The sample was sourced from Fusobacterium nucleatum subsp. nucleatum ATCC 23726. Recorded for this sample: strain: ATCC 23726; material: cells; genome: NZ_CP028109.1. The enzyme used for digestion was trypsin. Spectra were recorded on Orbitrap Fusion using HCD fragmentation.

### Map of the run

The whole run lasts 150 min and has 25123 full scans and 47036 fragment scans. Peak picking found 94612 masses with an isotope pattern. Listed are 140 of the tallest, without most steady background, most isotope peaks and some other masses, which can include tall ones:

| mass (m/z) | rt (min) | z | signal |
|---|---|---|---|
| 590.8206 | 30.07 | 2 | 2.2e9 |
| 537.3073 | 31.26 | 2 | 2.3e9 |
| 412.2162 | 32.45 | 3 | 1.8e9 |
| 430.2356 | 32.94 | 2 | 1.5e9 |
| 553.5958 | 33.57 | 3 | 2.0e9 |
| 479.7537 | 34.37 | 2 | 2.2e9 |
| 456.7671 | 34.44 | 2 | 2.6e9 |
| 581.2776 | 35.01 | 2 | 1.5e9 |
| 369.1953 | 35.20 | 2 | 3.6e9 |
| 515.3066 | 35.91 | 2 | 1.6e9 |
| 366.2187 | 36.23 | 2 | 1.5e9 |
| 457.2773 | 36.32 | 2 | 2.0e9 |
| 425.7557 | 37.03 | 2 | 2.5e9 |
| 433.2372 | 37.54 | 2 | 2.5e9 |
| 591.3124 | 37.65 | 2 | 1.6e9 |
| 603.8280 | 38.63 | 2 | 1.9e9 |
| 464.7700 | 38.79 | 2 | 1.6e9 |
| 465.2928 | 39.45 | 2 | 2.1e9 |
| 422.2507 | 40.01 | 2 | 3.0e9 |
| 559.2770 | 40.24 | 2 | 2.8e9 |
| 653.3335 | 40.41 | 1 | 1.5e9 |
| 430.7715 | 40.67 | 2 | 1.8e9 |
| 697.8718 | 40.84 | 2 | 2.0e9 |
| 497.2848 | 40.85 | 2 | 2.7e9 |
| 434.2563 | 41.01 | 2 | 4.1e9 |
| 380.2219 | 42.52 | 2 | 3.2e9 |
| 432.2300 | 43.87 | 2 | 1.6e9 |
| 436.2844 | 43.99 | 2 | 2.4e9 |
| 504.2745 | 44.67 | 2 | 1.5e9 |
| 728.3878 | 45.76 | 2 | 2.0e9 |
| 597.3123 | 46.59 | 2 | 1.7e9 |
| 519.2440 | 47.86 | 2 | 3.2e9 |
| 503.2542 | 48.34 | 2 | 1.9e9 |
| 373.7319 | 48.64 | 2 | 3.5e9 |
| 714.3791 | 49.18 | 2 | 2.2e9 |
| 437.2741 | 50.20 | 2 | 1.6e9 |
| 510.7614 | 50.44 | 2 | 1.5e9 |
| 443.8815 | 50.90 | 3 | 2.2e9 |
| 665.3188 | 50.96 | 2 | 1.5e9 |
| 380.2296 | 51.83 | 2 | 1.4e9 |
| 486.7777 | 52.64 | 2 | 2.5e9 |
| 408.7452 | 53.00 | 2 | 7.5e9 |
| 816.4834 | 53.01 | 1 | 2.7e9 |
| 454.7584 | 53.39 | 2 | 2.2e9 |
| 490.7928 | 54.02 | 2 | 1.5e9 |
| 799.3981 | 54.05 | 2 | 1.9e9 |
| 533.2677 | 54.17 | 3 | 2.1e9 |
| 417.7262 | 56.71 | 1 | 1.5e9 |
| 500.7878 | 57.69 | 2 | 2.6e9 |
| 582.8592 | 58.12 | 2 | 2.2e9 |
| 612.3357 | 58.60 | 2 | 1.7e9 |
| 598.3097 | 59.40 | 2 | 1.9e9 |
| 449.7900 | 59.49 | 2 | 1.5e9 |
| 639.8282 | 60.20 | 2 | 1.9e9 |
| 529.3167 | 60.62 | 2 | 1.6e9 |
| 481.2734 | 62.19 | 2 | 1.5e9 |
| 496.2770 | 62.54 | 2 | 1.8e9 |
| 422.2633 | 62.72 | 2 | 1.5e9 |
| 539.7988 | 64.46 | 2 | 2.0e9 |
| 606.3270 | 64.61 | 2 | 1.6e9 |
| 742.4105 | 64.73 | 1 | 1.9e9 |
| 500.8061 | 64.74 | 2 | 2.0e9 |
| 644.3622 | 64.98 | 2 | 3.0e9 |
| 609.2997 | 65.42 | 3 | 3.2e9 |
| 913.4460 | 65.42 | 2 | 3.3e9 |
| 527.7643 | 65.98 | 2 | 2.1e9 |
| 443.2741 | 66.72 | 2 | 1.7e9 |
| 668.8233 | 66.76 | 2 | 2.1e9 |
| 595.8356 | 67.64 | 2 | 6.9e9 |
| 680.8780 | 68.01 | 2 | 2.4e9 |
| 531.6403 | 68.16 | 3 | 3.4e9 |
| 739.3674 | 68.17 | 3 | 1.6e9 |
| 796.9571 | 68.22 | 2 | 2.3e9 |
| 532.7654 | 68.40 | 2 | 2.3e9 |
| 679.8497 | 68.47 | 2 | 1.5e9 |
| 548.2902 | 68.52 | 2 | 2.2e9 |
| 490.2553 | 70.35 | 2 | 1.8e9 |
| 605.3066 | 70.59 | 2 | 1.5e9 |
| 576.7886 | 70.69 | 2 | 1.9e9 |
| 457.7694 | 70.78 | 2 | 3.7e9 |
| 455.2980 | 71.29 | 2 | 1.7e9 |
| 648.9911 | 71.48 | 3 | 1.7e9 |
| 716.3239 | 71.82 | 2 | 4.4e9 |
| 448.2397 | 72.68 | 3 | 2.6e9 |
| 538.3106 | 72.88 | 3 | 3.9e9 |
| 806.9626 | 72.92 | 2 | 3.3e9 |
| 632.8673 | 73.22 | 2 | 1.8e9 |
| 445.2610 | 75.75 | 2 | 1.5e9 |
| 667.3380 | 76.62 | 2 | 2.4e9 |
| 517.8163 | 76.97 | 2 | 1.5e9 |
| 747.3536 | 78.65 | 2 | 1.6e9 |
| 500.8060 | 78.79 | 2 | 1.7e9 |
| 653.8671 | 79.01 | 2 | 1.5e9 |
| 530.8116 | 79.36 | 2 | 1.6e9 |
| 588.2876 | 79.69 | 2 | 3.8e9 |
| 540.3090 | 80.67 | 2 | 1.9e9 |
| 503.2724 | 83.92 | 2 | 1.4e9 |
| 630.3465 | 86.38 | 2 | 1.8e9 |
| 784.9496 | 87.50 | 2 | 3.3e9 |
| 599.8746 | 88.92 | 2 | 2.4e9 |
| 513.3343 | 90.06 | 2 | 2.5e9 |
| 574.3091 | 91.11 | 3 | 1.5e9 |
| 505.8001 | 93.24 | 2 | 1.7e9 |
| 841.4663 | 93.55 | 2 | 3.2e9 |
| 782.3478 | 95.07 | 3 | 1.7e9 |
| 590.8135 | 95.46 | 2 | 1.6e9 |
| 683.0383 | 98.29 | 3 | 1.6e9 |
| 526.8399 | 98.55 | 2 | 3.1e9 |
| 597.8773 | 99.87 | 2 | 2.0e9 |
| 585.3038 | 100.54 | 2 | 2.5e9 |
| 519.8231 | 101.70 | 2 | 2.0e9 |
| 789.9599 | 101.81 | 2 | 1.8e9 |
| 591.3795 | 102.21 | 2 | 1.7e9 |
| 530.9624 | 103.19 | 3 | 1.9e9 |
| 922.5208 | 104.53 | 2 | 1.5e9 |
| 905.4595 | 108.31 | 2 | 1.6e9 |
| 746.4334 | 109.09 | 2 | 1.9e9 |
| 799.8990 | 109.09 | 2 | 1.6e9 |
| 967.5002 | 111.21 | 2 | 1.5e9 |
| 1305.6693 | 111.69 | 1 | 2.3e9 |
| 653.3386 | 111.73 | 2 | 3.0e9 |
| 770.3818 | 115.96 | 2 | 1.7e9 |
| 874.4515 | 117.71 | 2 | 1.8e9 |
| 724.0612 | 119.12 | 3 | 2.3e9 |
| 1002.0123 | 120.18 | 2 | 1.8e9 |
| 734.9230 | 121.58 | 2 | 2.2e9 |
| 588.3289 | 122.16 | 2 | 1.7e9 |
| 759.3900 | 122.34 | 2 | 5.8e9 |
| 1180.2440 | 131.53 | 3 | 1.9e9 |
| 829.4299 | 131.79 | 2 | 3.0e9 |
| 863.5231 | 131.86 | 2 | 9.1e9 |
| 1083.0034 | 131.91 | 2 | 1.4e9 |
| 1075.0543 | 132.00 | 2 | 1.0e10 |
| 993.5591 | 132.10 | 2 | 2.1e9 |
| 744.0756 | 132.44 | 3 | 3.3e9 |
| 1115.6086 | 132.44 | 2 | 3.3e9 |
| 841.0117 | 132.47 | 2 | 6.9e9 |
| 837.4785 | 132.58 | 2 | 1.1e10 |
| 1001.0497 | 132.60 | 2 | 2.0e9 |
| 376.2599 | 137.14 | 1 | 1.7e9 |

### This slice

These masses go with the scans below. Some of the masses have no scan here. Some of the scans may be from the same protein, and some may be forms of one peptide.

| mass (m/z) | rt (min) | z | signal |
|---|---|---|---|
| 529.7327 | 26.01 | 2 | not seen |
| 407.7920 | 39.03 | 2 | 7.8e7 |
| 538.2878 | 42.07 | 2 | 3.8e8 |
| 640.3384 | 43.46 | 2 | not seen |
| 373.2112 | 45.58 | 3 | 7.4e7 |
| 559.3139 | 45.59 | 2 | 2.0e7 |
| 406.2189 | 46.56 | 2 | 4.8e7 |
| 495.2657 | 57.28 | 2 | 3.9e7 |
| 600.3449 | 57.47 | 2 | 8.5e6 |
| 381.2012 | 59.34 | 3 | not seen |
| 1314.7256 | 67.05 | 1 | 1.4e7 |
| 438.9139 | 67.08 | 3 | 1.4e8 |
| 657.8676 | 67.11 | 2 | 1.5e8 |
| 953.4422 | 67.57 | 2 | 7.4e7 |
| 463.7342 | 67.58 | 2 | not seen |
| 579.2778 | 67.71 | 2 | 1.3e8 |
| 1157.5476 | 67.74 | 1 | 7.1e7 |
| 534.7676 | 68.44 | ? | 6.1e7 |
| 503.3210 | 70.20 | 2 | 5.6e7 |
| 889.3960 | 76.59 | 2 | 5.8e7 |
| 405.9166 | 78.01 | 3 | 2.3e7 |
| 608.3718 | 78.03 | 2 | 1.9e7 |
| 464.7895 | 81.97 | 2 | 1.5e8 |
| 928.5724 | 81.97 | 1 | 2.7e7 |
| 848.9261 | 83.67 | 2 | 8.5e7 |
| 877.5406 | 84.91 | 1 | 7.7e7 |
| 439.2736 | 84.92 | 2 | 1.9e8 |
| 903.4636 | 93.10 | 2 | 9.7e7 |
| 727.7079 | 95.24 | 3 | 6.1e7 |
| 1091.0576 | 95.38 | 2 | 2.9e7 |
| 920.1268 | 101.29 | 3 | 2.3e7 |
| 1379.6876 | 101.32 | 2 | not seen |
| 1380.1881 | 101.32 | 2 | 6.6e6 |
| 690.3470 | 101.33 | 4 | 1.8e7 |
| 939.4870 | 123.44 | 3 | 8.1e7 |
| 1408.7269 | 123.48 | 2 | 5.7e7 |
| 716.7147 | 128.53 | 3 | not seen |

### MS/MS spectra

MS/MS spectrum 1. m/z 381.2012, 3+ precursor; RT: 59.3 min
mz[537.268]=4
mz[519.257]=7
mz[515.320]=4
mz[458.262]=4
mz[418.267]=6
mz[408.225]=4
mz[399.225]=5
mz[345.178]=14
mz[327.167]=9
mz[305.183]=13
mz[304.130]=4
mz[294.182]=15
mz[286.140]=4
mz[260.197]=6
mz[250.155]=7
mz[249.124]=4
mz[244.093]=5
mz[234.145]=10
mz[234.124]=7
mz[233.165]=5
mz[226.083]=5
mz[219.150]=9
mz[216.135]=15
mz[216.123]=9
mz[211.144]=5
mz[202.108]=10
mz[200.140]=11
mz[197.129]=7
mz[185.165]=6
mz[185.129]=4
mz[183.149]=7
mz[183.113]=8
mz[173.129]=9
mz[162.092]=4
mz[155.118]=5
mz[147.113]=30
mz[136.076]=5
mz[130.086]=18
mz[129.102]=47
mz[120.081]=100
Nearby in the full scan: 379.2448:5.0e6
Annotated peaks: y1 +K (147.113); y2 +F (294.182); y3 +N (408.225); y4 +E (537.268); b2 +SK (216.135); b3 +E (345.178); b4 +I (458.262); y1-18 (129.102); y1-17 (130.086); y4-18 (519.257); b3-18 (327.167); internal EN-18 (226.083); internal EN (244.093); imm(F) (120.081)
Potential peptides:
  SKEIFENFK [0.99]
Protein: Cytosol non-specific dipeptidase (pepD, D5REV5)

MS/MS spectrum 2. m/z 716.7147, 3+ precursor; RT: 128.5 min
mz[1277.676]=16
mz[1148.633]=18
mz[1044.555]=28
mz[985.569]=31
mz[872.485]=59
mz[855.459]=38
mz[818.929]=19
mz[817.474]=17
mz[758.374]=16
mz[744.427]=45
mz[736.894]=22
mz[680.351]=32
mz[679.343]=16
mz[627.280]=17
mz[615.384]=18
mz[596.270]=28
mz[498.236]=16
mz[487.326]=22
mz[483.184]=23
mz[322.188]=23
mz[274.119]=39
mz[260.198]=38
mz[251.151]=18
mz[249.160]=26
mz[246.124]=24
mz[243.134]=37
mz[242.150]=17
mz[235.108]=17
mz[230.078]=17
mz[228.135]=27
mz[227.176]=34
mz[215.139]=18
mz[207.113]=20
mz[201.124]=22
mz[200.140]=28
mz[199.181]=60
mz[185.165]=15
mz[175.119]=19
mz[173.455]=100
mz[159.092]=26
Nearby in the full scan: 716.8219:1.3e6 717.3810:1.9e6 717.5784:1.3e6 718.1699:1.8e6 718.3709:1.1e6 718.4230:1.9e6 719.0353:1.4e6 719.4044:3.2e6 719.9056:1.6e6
Annotated peaks: y2 +LK (260.198); y4 +NI (487.326); y5 +Q (615.384); y6 +E (744.427); y7 +Q (872.485); y8 +L (985.569); y9 +Y (1148.633); y10 +E (1277.676); b2 +IL (227.176); b6 (758.374); y7-17 (855.459); a2 (199.181); imm(W) (159.092)
Potential peptides:
  ILEESWLEYLQEQNILK [0.99]
Protein: Ser/Thr phosphatase family protein (sbcD, D5RFU6)

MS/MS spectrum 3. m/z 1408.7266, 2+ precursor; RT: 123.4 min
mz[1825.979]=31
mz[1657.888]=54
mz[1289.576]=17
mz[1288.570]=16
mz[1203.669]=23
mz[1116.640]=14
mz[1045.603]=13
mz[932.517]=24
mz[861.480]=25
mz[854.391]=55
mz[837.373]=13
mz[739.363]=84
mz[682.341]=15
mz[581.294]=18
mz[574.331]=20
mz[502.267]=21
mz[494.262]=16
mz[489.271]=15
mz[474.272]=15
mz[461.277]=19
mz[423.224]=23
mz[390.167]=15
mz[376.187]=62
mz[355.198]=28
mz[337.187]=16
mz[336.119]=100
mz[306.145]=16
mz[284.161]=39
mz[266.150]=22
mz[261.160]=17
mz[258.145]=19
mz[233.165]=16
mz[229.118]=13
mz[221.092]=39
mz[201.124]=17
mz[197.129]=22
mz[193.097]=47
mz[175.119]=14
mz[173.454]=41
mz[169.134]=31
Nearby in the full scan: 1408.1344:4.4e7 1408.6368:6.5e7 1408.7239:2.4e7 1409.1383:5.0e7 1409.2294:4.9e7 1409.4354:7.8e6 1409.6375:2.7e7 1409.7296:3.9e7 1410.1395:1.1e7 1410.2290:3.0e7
Annotated peaks: y1 +R (175.119); y6 (574.331); y9 +SSL (861.480); y10 +A (932.517); y11 +L (1045.603); y12 +A (1116.640); y13 +S (1203.669); y19 (1657.888); y21 +PA (1825.979); b2 +FL (261.160); b3 +D (376.187); b4 +I (489.271); a2 (233.165); a4 (461.277); internal VSA (258.145); internal PAP (266.150)
Potential peptides:
  FLDIVDSNSPAPGGGSVSALASSLGASLAR [0.90]
Protein: Formiminotransferase-cyclodeaminase (HMPREF0397_0587, D5RBK2)

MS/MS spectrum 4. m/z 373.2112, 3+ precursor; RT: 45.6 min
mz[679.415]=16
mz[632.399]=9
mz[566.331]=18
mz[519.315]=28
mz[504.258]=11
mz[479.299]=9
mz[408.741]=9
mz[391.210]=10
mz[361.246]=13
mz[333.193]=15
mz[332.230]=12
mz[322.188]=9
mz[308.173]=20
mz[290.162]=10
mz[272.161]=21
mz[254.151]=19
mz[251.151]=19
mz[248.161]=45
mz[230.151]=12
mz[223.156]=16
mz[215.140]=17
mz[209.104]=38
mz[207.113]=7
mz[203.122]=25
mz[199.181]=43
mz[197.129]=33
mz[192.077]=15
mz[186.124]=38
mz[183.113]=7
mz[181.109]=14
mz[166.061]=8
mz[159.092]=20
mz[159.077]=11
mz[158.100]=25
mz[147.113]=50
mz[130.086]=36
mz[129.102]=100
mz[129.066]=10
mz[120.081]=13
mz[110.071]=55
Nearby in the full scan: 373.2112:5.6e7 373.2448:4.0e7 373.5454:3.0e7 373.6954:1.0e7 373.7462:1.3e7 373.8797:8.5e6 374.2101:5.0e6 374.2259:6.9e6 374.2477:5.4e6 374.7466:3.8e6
Annotated peaks: y1 +K (147.113); y3 +GK (332.230); y4 +F (479.299); y5 +S (566.331); y6 +L (679.415); y7^2 +H (408.741); y1-18 (129.102); y1-17 (130.086); a2 (203.122); internal VAH (308.173); internal AHL (322.188); internal FGK (333.193); imm(H) (110.071); imm(F) (120.081)
Potential peptides:
  MVAHLSFGKK [0.99]
Protein: Formiminotransferase-cyclodeaminase (HMPREF0397_0587, D5RBK2)

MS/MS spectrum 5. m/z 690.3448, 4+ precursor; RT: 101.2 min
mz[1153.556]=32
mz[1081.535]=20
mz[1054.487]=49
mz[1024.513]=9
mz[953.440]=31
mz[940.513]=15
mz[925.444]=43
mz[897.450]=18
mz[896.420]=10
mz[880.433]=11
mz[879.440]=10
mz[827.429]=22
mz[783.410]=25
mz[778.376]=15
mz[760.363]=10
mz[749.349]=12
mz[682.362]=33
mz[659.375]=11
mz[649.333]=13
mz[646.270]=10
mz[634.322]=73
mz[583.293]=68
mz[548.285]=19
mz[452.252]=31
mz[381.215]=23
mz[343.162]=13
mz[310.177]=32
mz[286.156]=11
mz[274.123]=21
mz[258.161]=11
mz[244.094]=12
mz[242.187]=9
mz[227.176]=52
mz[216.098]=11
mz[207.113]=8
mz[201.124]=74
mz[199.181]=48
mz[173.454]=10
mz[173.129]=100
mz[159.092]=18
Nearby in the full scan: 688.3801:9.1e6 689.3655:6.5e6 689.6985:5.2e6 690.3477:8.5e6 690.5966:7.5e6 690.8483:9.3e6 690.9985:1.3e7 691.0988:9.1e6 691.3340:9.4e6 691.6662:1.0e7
Annotated peaks: y2 +YK (310.177); y3 +A (381.215); y4 +A (452.252); y5 +M (583.293); y6 +V (682.362); y7 +T (783.410); y8 +N (897.450); b2 +IK (242.187); b7 (827.429); b8 +L (940.513); y8-18 (879.440); y8-17 (880.433); internal MAA (274.123); internal LND (343.162)
Potential peptides:
  IKNELNDLIDKDSEAYNTVMAAYK [0.90]
Protein: Formiminotransferase-cyclodeaminase (HMPREF0397_0587, D5RBK2)

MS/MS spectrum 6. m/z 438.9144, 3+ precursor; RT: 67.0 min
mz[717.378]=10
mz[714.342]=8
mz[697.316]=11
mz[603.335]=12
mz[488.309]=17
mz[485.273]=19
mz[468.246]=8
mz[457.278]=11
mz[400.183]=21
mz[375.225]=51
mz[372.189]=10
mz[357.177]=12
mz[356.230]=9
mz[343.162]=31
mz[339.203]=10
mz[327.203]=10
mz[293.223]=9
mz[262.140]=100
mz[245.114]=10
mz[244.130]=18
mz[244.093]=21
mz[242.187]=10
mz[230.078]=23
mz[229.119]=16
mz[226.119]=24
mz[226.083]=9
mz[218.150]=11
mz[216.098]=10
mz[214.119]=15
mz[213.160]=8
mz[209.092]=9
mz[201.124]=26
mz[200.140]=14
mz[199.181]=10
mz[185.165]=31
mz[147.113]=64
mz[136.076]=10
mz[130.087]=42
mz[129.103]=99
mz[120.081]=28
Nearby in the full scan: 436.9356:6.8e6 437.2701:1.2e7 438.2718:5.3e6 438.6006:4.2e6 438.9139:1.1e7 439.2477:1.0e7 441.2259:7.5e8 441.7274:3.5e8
Annotated peaks: y1 +K (147.113); y2 +D (262.140); y3 +I (375.225); y4 +L (488.309); y5 +D (603.335); y6 +N (717.378); b2 +IK (242.187); b3 +N (356.230); b4 +E (485.273); y1-18 (129.103); y1-17 (130.087); y2-18 (244.130); y2-17 (245.114); b3-17 (339.203); b4-17 (468.246); a4 (457.278); internal DL-28 (201.124); internal NE-28 (216.098); internal NE-18 (226.083); internal DL (229.119); internal ND (230.078); internal NE (244.093); internal LND (343.162); internal NEL (357.177); internal KNE (372.189)
Potential peptides:
  IKNELNDLIDK [0.99]
Protein: Formiminotransferase-cyclodeaminase (HMPREF0397_0587, D5RBK2)

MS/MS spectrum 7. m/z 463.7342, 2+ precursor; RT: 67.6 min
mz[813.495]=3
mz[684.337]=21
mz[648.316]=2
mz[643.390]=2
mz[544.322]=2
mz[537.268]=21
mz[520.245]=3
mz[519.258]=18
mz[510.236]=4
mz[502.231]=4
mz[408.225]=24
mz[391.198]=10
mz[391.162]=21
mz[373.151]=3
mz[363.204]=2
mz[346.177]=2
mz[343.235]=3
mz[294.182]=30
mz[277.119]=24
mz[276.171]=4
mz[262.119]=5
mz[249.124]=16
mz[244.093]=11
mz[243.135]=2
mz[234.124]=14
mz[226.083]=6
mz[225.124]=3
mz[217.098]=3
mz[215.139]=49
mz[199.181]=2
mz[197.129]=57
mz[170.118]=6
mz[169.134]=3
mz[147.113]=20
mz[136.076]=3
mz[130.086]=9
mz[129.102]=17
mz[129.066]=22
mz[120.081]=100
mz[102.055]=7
Against scan 1, the neutral mass is about 215.13 Da lighter. The peaks in common include scan 1's y1, y2, y3 and y4. Shifted by that mass: scan 1's b4 to 243.135 (b2 here).
Annotated peaks: y1 +K (147.113); y2 +F (294.182); y3 +N (408.225); y4 +E (537.268); y5 +F (684.337); b2 +EI (243.135); y1-18 (129.102); y1-17 (130.086); y2-18 (276.171); y3-17 (391.198); y4-18 (519.258); y4-17 (520.245); b2-18 (225.124); a1 (102.055); a2 (215.139); internal EN-18 (226.083); internal NF-28 (234.124); internal EN (244.093); internal FE-28 (249.124); internal NF (262.119); internal FE (277.119); internal FEN-18 (373.151); internal FEN (391.162); imm(F) (120.081)
Potential peptides:
  EIFENFK [0.99]
Protein: Cytosol non-specific dipeptidase (pepD, D5REV5)

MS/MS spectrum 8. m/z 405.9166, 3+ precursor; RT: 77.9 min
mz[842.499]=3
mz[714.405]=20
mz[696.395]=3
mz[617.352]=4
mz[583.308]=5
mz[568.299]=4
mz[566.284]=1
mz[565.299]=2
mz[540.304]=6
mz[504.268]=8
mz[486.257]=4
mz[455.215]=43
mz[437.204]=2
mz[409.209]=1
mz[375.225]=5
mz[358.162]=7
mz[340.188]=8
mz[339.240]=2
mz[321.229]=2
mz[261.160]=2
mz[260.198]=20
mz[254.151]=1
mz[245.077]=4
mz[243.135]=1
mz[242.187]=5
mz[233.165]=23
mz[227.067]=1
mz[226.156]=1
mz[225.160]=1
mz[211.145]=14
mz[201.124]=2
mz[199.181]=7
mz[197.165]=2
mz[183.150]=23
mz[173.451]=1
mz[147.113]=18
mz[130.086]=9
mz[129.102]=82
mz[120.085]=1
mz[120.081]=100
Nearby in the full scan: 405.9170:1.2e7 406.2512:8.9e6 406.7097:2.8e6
Annotated peaks: y1 +K (147.113); y2 +I (260.198); y3 +D (375.225); y4 +E (504.268); y5 +I (617.352); y6 +P (714.405); y7 +K (842.499); b2 +FI (261.160); y1-18 (129.102); y1-17 (130.086); y2-18 (242.187); y4-18 (486.257); y6-18 (696.395); a2 (233.165); internal PI-28 (183.150); internal PI (211.145); internal KP (226.156); internal ED-18 (227.067); internal IE (243.135); internal ED (245.077); internal IKP (339.240); internal PIE (340.188); internal IED (358.162); internal PIED (455.215); internal PIEDI (568.299); imm(F) (120.081)
Potential peptides:
  FIIKPIEDIK [0.99]
Protein: Radical SAM domain protein (HMPREF0397_0692, D5RBV7)

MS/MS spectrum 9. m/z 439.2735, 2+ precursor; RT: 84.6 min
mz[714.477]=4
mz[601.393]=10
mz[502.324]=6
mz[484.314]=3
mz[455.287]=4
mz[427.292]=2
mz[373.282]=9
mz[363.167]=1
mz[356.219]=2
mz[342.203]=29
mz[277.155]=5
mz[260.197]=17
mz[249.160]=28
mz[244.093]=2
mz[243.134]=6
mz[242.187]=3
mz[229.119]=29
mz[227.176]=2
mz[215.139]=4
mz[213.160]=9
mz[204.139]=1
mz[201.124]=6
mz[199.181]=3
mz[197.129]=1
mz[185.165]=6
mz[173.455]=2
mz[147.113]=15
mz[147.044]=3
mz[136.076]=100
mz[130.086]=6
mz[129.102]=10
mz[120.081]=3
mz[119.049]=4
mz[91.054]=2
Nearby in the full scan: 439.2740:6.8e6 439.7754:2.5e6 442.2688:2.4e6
Annotated peaks: y1 +K (147.113); y2 +L (260.197); y3 +L (373.282); y4 +E (502.324); y5 +V (601.393); y6 +L (714.477); b2 +YL (277.155); y1-18 (129.102); y1-17 (130.086); y2-18 (242.187); y4-18 (484.314); a2 (249.160); internal LV-28 (185.165); internal LL-28 (199.181); internal VE-28 (201.124); internal LV (213.160); internal EL-28 (215.139); internal LL (227.176); internal VE (229.119); internal EL (243.134); internal LVE (342.203); internal ELL (356.219); internal LVEL (455.287); imm(Y) (136.076)
Potential peptides:
  YLVELLK [0.99]
Protein: Cytosol non-specific dipeptidase (pepD, D5REV5)

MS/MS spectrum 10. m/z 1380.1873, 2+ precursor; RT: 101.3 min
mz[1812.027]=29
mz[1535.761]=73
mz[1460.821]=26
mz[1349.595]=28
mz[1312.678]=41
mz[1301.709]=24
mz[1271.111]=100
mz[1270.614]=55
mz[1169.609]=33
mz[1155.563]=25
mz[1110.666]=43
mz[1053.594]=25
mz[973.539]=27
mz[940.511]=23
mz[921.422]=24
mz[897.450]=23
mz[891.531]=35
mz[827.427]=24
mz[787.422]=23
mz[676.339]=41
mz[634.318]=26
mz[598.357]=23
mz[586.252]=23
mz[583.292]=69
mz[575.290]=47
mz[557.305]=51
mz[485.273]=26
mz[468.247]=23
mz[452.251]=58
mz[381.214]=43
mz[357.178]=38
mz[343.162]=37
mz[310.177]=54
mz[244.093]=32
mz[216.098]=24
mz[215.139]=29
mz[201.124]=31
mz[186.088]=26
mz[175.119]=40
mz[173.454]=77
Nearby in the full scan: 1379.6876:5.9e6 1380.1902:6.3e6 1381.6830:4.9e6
Annotated peaks: y2 +YK (310.177); y3 +A (381.214); y4 +A (452.251); y5 +M (583.292); y8 +NTV (897.450); b4 (485.273); b5 +L (598.357); b7 +ND (827.427); b8 +L (940.511); b9 +I (1053.594); b4-17 (468.247); internal LND (343.162); internal NEL (357.178)
Potential peptides:
  IKNELNDLIDKDSEAYNTVMAAYK with an M+1 precursor [0.90]
Protein: Formiminotransferase-cyclodeaminase (HMPREF0397_0587, D5RBK2)

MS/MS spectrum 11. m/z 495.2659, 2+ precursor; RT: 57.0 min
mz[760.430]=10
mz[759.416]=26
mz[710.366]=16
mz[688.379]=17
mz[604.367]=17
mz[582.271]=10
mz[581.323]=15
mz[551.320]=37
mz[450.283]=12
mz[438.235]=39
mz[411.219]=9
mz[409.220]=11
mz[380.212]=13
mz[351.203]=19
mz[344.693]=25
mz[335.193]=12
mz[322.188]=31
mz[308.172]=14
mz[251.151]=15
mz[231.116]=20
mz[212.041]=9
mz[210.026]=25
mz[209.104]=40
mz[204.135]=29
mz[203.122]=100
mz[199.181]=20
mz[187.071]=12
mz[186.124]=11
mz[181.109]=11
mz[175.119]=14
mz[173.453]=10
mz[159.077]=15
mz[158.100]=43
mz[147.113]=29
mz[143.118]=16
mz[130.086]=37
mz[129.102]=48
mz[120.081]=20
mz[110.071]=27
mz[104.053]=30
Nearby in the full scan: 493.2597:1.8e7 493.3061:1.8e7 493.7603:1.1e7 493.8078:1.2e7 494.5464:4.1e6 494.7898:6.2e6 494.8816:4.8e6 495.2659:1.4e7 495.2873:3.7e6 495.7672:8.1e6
Compared with scan 4, this peptide measures about 128.09 Da lighter. Shared peaks include scan 4's y1. Moved by the same mass, divided by the ion's charge: scan 4's y3 to 204.135 (y2 here), y4 to 351.203 (y3 here), y5 to 438.235 (y4 here), y6 to 551.320 (y5 here), y7^2 to 344.693 (y6^2 here).
Annotated peaks: y1 +K (147.113); y2 +G (204.135); y3 +F (351.203); y4 +S (438.235); y5 +L (551.320); y6 +H (688.379); y6^2 (344.693); y7 +A (759.416); y7^2 (380.212); b2 +MV (231.116); y1-18 (129.102); y1-17 (130.086); y2-18 (186.124); a2 (203.122); internal AH-28 (181.109); internal AH (209.104); internal HL (251.151); internal VAH (308.172); internal AHL (322.188); internal AHLS (409.220); imm(M) (104.053); imm(H) (110.071); imm(F) (120.081)
Potential peptides:
  MVAHLSFGK [0.99]
Protein: Formiminotransferase-cyclodeaminase (HMPREF0397_0587, D5RBK2)

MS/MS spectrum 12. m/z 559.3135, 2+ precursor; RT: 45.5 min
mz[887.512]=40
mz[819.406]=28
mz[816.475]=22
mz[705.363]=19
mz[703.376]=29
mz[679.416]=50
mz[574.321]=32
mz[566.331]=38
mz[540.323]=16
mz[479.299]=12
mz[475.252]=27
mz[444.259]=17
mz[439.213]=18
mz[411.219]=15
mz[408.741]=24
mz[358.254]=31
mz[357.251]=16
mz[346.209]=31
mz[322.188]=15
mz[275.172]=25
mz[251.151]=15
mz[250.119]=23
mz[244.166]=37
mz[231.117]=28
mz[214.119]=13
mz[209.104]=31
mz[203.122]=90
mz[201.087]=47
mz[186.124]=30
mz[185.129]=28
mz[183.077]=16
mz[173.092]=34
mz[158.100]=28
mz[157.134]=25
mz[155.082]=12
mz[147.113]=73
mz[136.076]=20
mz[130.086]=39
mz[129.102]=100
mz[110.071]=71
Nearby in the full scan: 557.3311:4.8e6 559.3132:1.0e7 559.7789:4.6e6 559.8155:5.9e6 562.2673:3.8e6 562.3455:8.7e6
The same neutral mass as scan 4, in a different charge state and at about the same time. The peaks in common include scan 4's y1, y4, y5, y6 and y7^2.
Annotated peaks: y1 +K (147.113); y4 +FGK (479.299); y5 +S (566.331); y6 +L (679.416); y7 +H (816.475); y7^2 (408.741); y8 +A (887.512); y8^2 (444.259); b2 +MV (231.117); b4 +AH (439.213); y1-18 (129.102); y1-17 (130.086); a2 (203.122); a4 (411.219); internal GK (186.124); internal AH (209.104); internal HL (251.151); internal AHL (322.188); imm(H) (110.071)
Potential peptides:
  MVAHLSFGKK [0.99]
Protein: Formiminotransferase-cyclodeaminase (HMPREF0397_0587, D5RBK2)
Probably co-isolated: EAVNMVEAGAK (2+), giving b2 (201.087); y3 (275.172); y4 (346.209); y5 (475.252); y6 (574.321); y7 (705.363); y8 (819.406)

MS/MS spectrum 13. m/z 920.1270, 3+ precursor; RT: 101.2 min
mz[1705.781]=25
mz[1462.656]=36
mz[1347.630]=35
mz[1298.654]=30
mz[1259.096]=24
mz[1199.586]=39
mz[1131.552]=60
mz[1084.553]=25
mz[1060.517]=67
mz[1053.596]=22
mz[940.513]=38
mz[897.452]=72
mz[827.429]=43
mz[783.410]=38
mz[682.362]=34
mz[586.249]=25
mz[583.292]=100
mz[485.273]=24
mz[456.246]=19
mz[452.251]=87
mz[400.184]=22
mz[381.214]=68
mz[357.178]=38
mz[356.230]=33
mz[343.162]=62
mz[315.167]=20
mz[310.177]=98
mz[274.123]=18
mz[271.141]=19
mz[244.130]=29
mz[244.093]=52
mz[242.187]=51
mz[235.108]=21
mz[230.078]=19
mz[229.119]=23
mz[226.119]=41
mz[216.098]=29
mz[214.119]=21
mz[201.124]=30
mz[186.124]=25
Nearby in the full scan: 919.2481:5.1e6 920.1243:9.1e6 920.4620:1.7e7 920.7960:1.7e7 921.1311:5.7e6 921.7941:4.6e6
Same neutral mass as scan 5, in a different charge state and at about the same time. The peaks in common include scan 5's b8, y2, y3, y4, y5, y6, y7 and y8.
Annotated peaks: y2 +YK (310.177); y3 +A (381.214); y4 +A (452.251); y5 +M (583.292); y6 +V (682.362); y7 +T (783.410); y8 +N (897.452); y9 +Y (1060.517); y10 +A (1131.552); y12 +SE (1347.630); y13 +D (1462.656); y15 +DK (1705.781); y22^2 (1259.096); b2 +IK (242.187); b3 +N (356.230); b4 +E (485.273); b7 +LND (827.429); b8 +L (940.513); b9 +I (1053.596); internal TV (201.124); internal NT (216.098); internal DL (229.119); internal ND (230.078); internal AY (235.108); internal NE (244.093); internal DK (244.130); internal MAA (274.123); internal NTV (315.167); internal LND (343.162); internal NEL (357.178); internal LNDL (456.246)
Potential peptides:
  IKNELNDLIDKDSEAYNTVMAAYK [0.99]
Protein: Formiminotransferase-cyclodeaminase (HMPREF0397_0587, D5RBK2)

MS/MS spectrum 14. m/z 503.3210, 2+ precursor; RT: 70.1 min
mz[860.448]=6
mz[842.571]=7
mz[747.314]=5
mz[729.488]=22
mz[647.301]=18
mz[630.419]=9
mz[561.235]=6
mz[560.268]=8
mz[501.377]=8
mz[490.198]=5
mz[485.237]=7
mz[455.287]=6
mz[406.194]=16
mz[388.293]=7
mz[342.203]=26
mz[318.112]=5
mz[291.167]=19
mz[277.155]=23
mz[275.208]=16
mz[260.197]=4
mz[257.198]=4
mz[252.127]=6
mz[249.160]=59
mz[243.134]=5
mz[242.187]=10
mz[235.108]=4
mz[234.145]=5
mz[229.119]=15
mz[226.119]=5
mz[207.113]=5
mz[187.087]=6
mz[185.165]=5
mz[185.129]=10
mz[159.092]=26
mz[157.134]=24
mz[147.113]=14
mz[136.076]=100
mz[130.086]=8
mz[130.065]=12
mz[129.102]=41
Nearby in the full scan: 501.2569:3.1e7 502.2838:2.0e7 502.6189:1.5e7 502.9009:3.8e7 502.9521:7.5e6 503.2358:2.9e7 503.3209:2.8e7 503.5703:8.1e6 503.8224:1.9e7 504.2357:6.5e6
Against scan 9, the neutral mass is about 128.10 Da heavier. The peaks in common include that scan's b2 and y1. Moved by the same mass: that scan's y2 to 388.293 (y3 here), y3 to 501.377 (y4 here), y4 to 630.419 (y5 here), y5 to 729.488 (y6 here), y6 to 842.571 (y7 here).
Annotated peaks: y1 +K (147.113); y2 +K (275.208); y3 +L (388.293); y4 +L (501.377); y5 +E (630.419); y6 +V (729.488); y7 +L (842.571); b2 +YL (277.155); y1-18 (129.102); y1-17 (130.086); y2-18 (257.198); a2 (249.160); internal VE (229.119); internal LK (242.187); internal EL (243.134); internal LVE (342.203); internal LVEL (455.287); imm(Y) (136.076)
Potential peptides:
  YLVELLKK [0.99]
Protein: Cytosol non-specific dipeptidase (pepD, D5REV5)

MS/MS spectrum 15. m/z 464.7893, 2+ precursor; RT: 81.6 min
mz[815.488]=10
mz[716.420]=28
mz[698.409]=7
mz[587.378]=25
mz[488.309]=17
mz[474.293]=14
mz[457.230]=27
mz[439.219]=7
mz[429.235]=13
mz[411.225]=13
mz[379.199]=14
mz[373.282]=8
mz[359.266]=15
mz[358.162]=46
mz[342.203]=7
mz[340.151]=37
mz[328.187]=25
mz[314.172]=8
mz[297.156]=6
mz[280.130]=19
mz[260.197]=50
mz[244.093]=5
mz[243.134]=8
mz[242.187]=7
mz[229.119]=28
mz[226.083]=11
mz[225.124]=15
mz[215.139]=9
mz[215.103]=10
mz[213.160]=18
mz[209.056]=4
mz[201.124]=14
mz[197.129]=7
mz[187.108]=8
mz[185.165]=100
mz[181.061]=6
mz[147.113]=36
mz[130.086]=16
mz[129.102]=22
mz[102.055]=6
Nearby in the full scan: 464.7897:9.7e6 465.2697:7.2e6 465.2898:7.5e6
Annotated peaks: y1 +K (147.113); y2 +L (260.197); y3 +V (359.266); y4 +D (474.293); y5 +L (587.378); y6 +E (716.420); y7 +V (815.488); b2 +LV (213.160); b3 +E (342.203); y1-18 (129.102); y1-17 (130.086); y2-18 (242.187); y6-18 (698.409); a2 (185.165); internal DV-28 (187.108); internal VE-28 (201.124); internal DV (215.103); internal EL-28 (215.139); internal EL-18 (225.124); internal VE (229.119); internal EL (243.134); internal LDV (328.187); internal ELD-18 (340.151); internal ELD (358.162); internal VELD (457.230); imm(E) (102.055)
Potential peptides:
  LVELDVLK [0.99]
Protein: Formiminotransferase-cyclodeaminase (HMPREF0397_0587, D5RBK2)

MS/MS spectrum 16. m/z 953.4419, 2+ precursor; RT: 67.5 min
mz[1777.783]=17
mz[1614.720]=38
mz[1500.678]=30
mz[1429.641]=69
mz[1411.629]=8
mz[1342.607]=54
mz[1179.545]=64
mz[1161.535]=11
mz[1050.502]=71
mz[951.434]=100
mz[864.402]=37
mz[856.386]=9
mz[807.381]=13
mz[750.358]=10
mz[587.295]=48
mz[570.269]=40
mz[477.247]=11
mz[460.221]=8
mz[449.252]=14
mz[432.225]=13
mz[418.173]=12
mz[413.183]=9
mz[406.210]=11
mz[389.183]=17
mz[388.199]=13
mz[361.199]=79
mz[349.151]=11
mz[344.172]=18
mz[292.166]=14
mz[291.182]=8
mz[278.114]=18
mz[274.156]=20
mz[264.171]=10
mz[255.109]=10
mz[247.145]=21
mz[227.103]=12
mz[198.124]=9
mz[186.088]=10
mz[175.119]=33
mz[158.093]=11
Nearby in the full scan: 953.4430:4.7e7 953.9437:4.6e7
Annotated peaks: y1 +R (175.119); y2 +W (361.199); y4 +PE (587.295); y5 +Y (750.358); y6 +G (807.381); y7 +G (864.402); y8 +S (951.434); y9 +V (1050.502); y10 +E (1179.545); y11 +Y (1342.607); y12 +S (1429.641); y13 +A (1500.678); y14 +N (1614.720); y15 +Y (1777.783); b2 +KY (292.166); b3 +N (406.210); b4 +A (477.247); b7 +SYE (856.386); y1-17 (158.093); y2-17 (344.172); y4-17 (570.269); y10-18 (1161.535); y12-18 (1411.629); b2-18 (274.156); b3-18 (388.199); b3-17 (389.183); b4-17 (460.221); a2 (264.171); a4 (449.252); internal NA (186.088); internal PE (227.103); internal YN (278.114); internal YNA (349.151); internal PEW (413.183)
Potential peptides:
  KYNASYEVSGGYPEWR [0.99]
Protein: Cytosol non-specific dipeptidase (pepD, D5REV5)

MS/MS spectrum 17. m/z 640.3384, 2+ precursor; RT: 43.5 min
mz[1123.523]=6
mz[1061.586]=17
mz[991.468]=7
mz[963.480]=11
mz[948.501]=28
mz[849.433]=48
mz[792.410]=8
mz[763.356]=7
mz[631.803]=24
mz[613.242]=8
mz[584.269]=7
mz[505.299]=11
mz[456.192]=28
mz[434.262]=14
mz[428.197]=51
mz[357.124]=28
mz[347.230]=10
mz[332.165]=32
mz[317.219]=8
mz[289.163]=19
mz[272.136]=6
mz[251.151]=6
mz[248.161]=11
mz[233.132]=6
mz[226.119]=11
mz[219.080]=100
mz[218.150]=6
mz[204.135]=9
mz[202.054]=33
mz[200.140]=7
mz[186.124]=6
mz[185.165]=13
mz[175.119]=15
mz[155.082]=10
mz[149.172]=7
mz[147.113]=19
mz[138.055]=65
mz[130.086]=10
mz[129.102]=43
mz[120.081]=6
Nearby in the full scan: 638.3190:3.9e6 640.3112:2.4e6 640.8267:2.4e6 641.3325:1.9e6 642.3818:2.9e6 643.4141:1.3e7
Annotated peaks: y1 +K (147.113); y2 +T (248.161); y3 +V (347.230); y4 +S (434.262); y5 +A (505.299); y8 +GTE (792.410); y9 +G (849.433); y10 +V (948.501); y11 +I (1061.586); b2 +AM[+15.9949] (219.080); b3 +I (332.165); y1-18 (129.102); y1-17 (130.086); b2-64 (155.082)
Potential peptides:
  AM[+15.9949]IVGGTEASVTK [0.90]
Protein: 3-oxoacyl-[acyl-carrier-protein] synthase 2 (fabF, D5RC74)

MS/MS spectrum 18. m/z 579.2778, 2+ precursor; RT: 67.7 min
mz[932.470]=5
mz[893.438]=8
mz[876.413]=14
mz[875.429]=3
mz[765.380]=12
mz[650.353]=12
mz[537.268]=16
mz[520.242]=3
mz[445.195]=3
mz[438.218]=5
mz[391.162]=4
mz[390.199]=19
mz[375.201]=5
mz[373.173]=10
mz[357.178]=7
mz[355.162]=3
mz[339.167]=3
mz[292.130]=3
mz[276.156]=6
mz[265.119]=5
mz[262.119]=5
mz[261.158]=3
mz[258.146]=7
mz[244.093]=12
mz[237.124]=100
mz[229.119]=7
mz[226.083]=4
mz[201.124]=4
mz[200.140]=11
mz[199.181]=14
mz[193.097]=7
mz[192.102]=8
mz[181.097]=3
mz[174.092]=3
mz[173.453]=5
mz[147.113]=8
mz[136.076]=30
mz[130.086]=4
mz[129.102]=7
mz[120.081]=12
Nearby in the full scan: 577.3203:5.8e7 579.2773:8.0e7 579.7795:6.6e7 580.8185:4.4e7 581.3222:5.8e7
Annotated peaks: y1 +K (147.113); y2 +E (276.156); y3 +N (390.199); y4 +F (537.268); y5 +L (650.353); y6 +D (765.380); y7 +Q (893.438); b2 +TY (265.119); y1-18 (129.102); y1-17 (130.086); y2-18 (258.146); y3-17 (373.173); y4-17 (520.242); y7-18 (875.429); y7-17 (876.413); y7-18^2 (438.218); a2 (237.124); internal DL-28 (201.124); internal DL (229.119); internal QD (244.093); internal FN (262.119); internal YQ (292.130); internal QDL (357.178); internal LFN (375.201); internal FNE (391.162); imm(F) (120.081); imm(Y) (136.076)
Potential peptides:
  TYQDLFNEK [0.99]
Protein: Cytosol non-specific dipeptidase (pepD, D5REV5)

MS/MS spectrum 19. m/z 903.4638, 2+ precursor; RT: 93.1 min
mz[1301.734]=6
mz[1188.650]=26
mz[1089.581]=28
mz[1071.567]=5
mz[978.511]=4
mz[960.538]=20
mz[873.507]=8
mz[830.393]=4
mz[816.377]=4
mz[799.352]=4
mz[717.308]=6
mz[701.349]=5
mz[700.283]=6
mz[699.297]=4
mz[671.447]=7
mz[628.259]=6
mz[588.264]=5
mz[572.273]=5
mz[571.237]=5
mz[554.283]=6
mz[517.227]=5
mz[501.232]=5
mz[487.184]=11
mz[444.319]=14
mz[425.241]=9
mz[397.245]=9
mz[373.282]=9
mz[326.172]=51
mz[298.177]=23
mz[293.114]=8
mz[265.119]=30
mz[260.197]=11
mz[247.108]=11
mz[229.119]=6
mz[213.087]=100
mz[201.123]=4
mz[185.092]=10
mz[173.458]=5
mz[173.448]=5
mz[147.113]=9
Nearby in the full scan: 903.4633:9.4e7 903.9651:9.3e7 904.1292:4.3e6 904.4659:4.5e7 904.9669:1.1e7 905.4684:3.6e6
Annotated peaks: y1 +K (147.113); y2 +I (260.197); y3 +I (373.282); y4 +A (444.319); y6 +NL (671.447); y8 +SD (873.507); y9 +S (960.538); y10 +E (1089.581); y11 +V (1188.650); y12 +I (1301.734); b2 +EY (293.114); y10-18 (1071.567); b4-18 (487.184); a2 (265.119); internal PDI (326.172); internal PDIV (425.241); internal PDIVE (554.283)
Potential peptides:
  EYPDIVESSDNLAIIK [0.99]
Protein: Cytosol non-specific dipeptidase (pepD, D5REV5)

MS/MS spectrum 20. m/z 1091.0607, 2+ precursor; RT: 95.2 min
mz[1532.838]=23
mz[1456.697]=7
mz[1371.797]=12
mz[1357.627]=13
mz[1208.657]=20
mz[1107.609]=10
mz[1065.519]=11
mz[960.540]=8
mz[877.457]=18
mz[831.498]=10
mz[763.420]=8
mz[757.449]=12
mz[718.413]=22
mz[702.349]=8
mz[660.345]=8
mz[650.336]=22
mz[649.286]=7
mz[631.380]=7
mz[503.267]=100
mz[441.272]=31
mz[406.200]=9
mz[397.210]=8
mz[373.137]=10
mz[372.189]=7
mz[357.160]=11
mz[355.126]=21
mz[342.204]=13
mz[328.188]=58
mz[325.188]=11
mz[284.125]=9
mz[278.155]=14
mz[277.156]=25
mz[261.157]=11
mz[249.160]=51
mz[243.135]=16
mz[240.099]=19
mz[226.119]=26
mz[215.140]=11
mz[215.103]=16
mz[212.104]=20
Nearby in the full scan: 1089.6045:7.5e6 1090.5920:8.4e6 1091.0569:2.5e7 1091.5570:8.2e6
Annotated peaks: y2 +NK (261.157); y5 +KLE (631.380); y6 +S (718.413); y7 +I (831.498); y8 +E (960.540); y9 +F (1107.609); y10 +T (1208.657); y13 +PNI (1532.838); b2 +YI (277.156); b3 +E (406.200); b5 +QD (649.286); y3-18 (372.189); a2 (249.160); internal PNI (325.188); internal EQD-18 (355.126); internal EQD (373.137); internal PNITFE (702.349)
Potential peptides:
  YIEQDPNITFEISKLENK [0.99]
Protein: Cytosol non-specific dipeptidase (pepD, D5REV5)

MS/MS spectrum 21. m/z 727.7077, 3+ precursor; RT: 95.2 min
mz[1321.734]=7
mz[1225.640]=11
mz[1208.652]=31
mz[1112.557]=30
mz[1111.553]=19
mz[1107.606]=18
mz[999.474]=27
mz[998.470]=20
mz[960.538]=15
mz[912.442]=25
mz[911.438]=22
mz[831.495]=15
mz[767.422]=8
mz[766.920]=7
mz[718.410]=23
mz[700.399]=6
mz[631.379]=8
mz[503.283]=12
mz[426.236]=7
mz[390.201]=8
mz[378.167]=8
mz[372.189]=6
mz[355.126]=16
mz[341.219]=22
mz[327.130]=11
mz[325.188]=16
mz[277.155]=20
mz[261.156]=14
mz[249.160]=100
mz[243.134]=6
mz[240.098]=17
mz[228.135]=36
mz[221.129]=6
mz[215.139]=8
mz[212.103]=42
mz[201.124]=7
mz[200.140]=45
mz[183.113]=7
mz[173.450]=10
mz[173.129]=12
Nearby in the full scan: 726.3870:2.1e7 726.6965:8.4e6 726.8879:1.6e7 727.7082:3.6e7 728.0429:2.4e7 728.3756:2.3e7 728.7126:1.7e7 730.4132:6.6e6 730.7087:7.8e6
The same neutral mass as scan 20, at another charge and at about the same time. The peaks in common include scan 20's b2, y2, y5, y6, y7, y8, y9 and y10.
Annotated peaks: y2 +NK (261.156); y3 +E (390.201); y4 +L (503.283); y5 +K (631.379); y6 +S (718.410); y7 +I (831.495); y8 +E (960.538); y9 +F (1107.606); y10 +T (1208.652); y11 +I (1321.734); y13^2 +PN (766.920); b2 +YI (277.155); y3-18 (372.189); y6-18 (700.399); a2 (249.160); internal PNI (325.188); internal DPN (327.130); internal TFE (378.167); internal PNIT (426.236); y13^2 M+1 (767.422)
Potential peptides:
  YIEQDPNITFEISKLENK [0.99]
Protein: Cytosol non-specific dipeptidase (pepD, D5REV5)
Probably co-isolated: NLILSPYFSAGNR (2+), giving b2 (228.135); b3 (341.219); y8 (911.438); y9 (998.470); y10 (1111.553)

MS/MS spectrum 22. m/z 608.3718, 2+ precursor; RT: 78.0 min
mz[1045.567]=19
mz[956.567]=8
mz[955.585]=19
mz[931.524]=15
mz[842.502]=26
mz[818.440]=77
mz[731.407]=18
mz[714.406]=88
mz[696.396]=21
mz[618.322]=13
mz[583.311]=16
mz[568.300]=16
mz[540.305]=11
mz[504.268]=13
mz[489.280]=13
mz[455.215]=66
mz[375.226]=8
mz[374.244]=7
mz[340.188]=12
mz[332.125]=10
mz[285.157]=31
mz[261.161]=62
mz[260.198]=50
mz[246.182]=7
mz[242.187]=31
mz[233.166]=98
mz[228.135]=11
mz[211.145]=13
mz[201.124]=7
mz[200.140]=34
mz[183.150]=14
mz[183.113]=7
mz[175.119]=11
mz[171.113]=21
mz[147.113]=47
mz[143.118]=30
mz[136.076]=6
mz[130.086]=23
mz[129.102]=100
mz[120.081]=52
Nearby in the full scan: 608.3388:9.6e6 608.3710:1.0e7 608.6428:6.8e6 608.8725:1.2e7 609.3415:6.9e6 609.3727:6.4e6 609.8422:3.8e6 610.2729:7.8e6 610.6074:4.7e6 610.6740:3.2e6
Same neutral mass as scan 8, at another charge and at about the same time. Recurring here: that scan's b2, y1, y2, y3, y4, y6 and y7.
Annotated peaks: y1 +K (147.113); y2 +I (260.198); y3 +D (375.226); y4 +E (504.268); y6 +PI (714.406); y7 +K (842.502); y8 +I (955.585); b2 +FI (261.161); b3 +I (374.244); y1-18 (129.102); y1-17 (130.086); y2-18 (242.187); y6-18 (696.396); a2 (233.166); internal PI-28 (183.150); internal PI (211.145); internal PIE (340.188); internal PIED (455.215); internal PIEDI (568.300); imm(F) (120.081)
Potential peptides:
  FIIKPIEDIK [0.99]
Protein: Radical SAM domain protein (HMPREF0397_0692, D5RBV7)
Probably co-isolated: AVNISLENLSR (2+), giving b2 (171.113); y1 (175.119); b3 (285.157); y4 (489.280); y5 (618.322); y6 (731.407); y7 (818.440); y8 (931.524); y9 (1045.567)

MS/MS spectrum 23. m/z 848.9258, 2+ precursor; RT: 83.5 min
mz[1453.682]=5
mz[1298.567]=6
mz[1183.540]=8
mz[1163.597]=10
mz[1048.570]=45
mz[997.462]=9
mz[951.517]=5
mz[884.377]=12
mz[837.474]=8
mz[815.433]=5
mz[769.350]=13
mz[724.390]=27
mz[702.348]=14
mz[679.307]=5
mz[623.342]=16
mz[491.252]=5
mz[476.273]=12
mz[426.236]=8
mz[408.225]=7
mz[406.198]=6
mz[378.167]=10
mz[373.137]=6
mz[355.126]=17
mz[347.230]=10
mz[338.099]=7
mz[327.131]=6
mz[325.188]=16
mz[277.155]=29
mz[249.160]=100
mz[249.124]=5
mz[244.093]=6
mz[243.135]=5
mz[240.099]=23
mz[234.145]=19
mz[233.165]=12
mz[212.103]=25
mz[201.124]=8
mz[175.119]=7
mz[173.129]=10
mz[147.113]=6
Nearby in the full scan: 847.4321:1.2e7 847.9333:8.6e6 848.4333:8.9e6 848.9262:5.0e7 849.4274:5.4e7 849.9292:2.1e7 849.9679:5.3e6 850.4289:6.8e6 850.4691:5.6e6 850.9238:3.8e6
Against scan 21, this peptide measures about 484.26 Da lighter. Recurring here: that scan's b2. Shifted by that mass: that scan's y5 to 147.113 (y1 here), y6 to 234.145 (y2 here), y7 to 347.230 (y3 here), y8 to 476.273 (y4 here), y9 to 623.342 (y5 here).
Annotated peaks: y1 +K (147.113); y2 +S (234.145); y3 +I (347.230); y4 +E (476.273); y5 +F (623.342); y6 +T (724.390); y7 +I (837.474); y8 +N (951.517); y9 +P (1048.570); y10 +D (1163.597); b2 +YI (277.155); b3 +E (406.198); a2 (249.160); internal IS-28 (173.129); internal IS (201.124); internal PN (212.103); internal IE (243.135); internal QD (244.093); internal TF (249.124); internal PNI (325.188); internal DPN (327.131); internal EQD-18 (355.126); internal EQD (373.137); internal TFE (378.167); internal PNIT (426.236); internal ITFE (491.252); internal PNITFE (702.348)
Potential peptides:
  YIEQDPNITFEISK [0.99]
Protein: Cytosol non-specific dipeptidase (pepD, D5REV5)

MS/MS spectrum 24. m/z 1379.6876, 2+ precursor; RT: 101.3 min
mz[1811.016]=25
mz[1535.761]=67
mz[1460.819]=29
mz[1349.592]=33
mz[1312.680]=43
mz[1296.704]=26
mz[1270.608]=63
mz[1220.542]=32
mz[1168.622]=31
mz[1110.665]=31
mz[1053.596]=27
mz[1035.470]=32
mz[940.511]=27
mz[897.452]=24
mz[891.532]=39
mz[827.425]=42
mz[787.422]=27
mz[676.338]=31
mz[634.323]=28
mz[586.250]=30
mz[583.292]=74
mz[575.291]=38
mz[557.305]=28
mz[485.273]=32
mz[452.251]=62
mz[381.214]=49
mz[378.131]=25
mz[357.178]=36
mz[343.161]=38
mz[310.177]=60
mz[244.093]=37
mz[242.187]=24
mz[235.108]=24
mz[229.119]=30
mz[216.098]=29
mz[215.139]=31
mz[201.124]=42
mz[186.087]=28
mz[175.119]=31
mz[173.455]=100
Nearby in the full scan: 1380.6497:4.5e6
Same neutral mass as scan 13, at another charge and at about the same time. The peaks in common include scan 13's b7, b8, b9, y2, y3, y4, y5 and y8.
Annotated peaks: y2 +YK (310.177); y3 +A (381.214); y4 +A (452.251); y5 +M (583.292); y8 +NTV (897.452); b2 +IK (242.187); b4 +NE (485.273); b7 +LND (827.425); b8 +L (940.511); b9 +I (1053.596); b10 +D (1168.622); internal LND (343.161); internal NEL (357.178)
Potential peptides:
  IKNELNDLIDKDSEAYNTVMAAYK [0.99]
Protein: Formiminotransferase-cyclodeaminase (HMPREF0397_0587, D5RBK2)

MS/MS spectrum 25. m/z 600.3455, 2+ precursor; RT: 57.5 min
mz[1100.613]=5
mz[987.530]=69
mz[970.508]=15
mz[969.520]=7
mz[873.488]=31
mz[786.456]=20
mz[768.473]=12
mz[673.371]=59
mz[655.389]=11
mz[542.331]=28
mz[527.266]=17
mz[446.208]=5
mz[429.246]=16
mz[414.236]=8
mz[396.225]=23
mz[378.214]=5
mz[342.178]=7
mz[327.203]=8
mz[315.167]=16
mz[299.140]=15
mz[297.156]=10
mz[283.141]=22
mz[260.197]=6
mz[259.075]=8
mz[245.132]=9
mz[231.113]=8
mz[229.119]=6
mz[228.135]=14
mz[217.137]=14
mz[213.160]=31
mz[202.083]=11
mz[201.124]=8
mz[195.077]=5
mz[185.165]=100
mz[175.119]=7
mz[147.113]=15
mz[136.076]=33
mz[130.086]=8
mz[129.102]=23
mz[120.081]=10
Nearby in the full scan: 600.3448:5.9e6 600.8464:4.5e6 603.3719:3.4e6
Annotated peaks: nothing assigned
Potential peptides: not identified

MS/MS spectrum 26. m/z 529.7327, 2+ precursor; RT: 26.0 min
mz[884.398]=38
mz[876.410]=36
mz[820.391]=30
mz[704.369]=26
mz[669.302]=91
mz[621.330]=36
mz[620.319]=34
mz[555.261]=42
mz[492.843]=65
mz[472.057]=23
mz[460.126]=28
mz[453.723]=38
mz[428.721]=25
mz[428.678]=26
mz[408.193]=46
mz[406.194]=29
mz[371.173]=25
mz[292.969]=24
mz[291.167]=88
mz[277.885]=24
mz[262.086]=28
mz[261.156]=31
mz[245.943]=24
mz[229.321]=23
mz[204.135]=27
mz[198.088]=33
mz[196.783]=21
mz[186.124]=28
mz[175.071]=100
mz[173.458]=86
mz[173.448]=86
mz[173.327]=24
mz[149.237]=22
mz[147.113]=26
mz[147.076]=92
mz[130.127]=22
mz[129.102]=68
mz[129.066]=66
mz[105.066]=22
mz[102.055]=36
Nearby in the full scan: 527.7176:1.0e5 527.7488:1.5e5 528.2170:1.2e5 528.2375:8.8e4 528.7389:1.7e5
Annotated peaks: y1 +K (147.113); y2 +N (261.156); y3 +M[+15.9949] (408.193); y4 +F (555.261); y5 +N (669.302); y7 +SQ (884.398); b2 +SS (175.071); y1-18 (129.102); y7-64 (820.391); a2 (147.076)
Potential peptides:
  SSSQNFM[+15.9949]NK [0.99]
Protein: Cytosol non-specific dipeptidase (pepD, D5REV5)

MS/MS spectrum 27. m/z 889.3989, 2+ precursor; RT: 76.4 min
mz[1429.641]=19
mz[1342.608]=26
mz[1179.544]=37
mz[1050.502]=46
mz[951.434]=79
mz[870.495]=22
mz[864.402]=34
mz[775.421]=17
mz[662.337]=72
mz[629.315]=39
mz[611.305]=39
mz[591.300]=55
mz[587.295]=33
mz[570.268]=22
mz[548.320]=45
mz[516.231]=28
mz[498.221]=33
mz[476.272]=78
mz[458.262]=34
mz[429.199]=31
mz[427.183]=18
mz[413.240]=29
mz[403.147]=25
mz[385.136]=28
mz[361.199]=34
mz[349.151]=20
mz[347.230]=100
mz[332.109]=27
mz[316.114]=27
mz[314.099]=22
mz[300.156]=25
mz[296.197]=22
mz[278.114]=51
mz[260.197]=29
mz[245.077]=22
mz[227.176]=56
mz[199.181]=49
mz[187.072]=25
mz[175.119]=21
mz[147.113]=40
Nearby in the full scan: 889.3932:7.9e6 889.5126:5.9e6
Relative to scan 16, this peptide measures about 128.09 Da lighter. Recurring here: that scan's y2, y4, y7, y8, y9, y10, y11 and y12. Shifted by that mass: that scan's b4 to 349.151 (b3 here).
Annotated peaks: y1 +R (175.119); y2 +W (361.199); y4 +PE (587.295); y7 +GGY (864.402); y8 +S (951.434); y9 +V (1050.502); y10 +E (1179.544); y11 +Y (1342.608); y12 +S (1429.641); b2 +YN (278.114); b3 +A (349.151); y4-17 (570.268)
Potential peptides:
  YNASYEVSGGYPEWR [0.99]
Protein: Cytosol non-specific dipeptidase (pepD, D5REV5)

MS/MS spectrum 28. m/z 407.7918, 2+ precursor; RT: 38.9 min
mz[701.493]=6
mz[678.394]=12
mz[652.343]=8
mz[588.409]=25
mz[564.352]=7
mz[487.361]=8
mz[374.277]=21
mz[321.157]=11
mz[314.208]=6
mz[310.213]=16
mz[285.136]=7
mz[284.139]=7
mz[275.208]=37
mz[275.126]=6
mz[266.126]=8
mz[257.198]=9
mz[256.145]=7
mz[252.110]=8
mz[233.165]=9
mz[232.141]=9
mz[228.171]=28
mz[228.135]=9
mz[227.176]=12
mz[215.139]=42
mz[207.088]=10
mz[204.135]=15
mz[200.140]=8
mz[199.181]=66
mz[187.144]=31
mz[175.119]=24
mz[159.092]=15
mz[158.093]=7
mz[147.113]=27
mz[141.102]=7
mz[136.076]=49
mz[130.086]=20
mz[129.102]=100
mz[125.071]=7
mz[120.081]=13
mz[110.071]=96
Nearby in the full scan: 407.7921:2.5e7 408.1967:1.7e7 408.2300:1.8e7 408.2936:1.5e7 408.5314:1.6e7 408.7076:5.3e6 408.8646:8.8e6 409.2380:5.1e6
Annotated peaks: y1 +K (147.113); y2 +K (275.208); y3 +V (374.277); y4 +I (487.361); y5 +T (588.409); y6 +I (701.493); b2 +II (227.176); y1-18 (129.102); y1-17 (130.086); y2-18 (257.198); b3-18 (310.213); a2 (199.181); internal TIV (314.208)
Potential peptides:
  IITIVKK [0.50]
  ILTLVKK [0.50]
Leucine and isoleucine cannot be told apart here.
Protein: Cytosol non-specific dipeptidase (pepD, D5REV5)

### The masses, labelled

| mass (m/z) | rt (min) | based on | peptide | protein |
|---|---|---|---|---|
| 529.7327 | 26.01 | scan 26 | SSSQNFM[+15.9949]NK | pepD |
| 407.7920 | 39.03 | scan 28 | IITIVKK (I or L uncertain) | pepD |
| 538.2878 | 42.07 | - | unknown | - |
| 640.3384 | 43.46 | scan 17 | AM[+15.9949]IVGGTEASVTK | fabF |
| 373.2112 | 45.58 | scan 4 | MVAHLSFGKK | Formiminotransferase-cyclodeaminase (D5RBK2) |
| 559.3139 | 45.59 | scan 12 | MVAHLSFGKK | Formiminotransferase-cyclodeaminase (D5RBK2) |
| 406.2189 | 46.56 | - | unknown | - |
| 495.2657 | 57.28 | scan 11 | MVAHLSFGK | Formiminotransferase-cyclodeaminase (D5RBK2) |
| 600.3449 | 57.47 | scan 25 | unknown | - |
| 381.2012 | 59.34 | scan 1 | SKEIFENFK | pepD |
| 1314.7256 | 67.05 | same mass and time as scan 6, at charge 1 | IKNELNDLIDK | Formiminotransferase-cyclodeaminase (D5RBK2) |
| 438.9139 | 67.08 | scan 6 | IKNELNDLIDK | Formiminotransferase-cyclodeaminase (D5RBK2) |
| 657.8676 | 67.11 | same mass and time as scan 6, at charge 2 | IKNELNDLIDK | Formiminotransferase-cyclodeaminase (D5RBK2) |
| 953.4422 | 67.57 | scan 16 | KYNASYEVSGGYPEWR | pepD |
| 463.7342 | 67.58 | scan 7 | EIFENFK | pepD |
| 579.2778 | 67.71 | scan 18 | TYQDLFNEK | pepD |
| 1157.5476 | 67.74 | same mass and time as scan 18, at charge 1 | TYQDLFNEK | pepD |
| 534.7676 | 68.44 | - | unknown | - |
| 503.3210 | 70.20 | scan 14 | YLVELLKK | pepD |
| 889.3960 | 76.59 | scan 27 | YNASYEVSGGYPEWR | pepD |
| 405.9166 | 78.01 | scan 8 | FIIKPIEDIK | Radical SAM domain protein (D5RBV7) |
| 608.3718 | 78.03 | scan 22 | FIIKPIEDIK | Radical SAM domain protein (D5RBV7) |
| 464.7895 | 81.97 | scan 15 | LVELDVLK | Formiminotransferase-cyclodeaminase (D5RBK2) |
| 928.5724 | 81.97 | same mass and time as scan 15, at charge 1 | LVELDVLK | Formiminotransferase-cyclodeaminase (D5RBK2) |
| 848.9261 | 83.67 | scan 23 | YIEQDPNITFEISK | pepD |
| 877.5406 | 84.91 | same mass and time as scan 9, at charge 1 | YLVELLK | pepD |
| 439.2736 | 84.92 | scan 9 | YLVELLK | pepD |
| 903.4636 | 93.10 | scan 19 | EYPDIVESSDNLAIIK | pepD |
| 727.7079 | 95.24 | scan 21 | YIEQDPNITFEISKLENK | pepD |
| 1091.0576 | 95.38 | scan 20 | YIEQDPNITFEISKLENK | pepD |
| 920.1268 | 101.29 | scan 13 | IKNELNDLIDKDSEAYNTVMAAYK | Formiminotransferase-cyclodeaminase (D5RBK2) |
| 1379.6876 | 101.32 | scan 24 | IKNELNDLIDKDSEAYNTVMAAYK | Formiminotransferase-cyclodeaminase (D5RBK2) |
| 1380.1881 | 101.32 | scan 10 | IKNELNDLIDKDSEAYNTVMAAYK with an M+1 precursor | Formiminotransferase-cyclodeaminase (D5RBK2) |
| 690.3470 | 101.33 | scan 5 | IKNELNDLIDKDSEAYNTVMAAYK | Formiminotransferase-cyclodeaminase (D5RBK2) |
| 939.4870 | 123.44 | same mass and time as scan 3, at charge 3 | FLDIVDSNSPAPGGGSVSALASSLGASLAR | Formiminotransferase-cyclodeaminase (D5RBK2) |
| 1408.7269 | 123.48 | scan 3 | FLDIVDSNSPAPGGGSVSALASSLGASLAR | Formiminotransferase-cyclodeaminase (D5RBK2) |
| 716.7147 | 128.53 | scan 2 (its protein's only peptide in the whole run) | ILEESWLEYLQEQNILK | sbcD (rests on one peptide) |

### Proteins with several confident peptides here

- Scans 1, 7, 9, 14, 16, 18, 19, 20, 21, 23, 26, 27 and 28: 12 peptides of Cytosol non-specific dipeptidase (pepD, D5REV5). These scans cover residues 273-290, 293-310, 340-355, 382-403, 417-425 and 477-484 of its 486 residues.
- Scans 3, 4, 5, 6, 10, 11, 12, 13, 15 and 24: 6 peptides of Formiminotransferase-cyclodeaminase (HMPREF0397_0587, D5RBK2). These scans cover residues 3-50 and 73-96 of its 212 residues.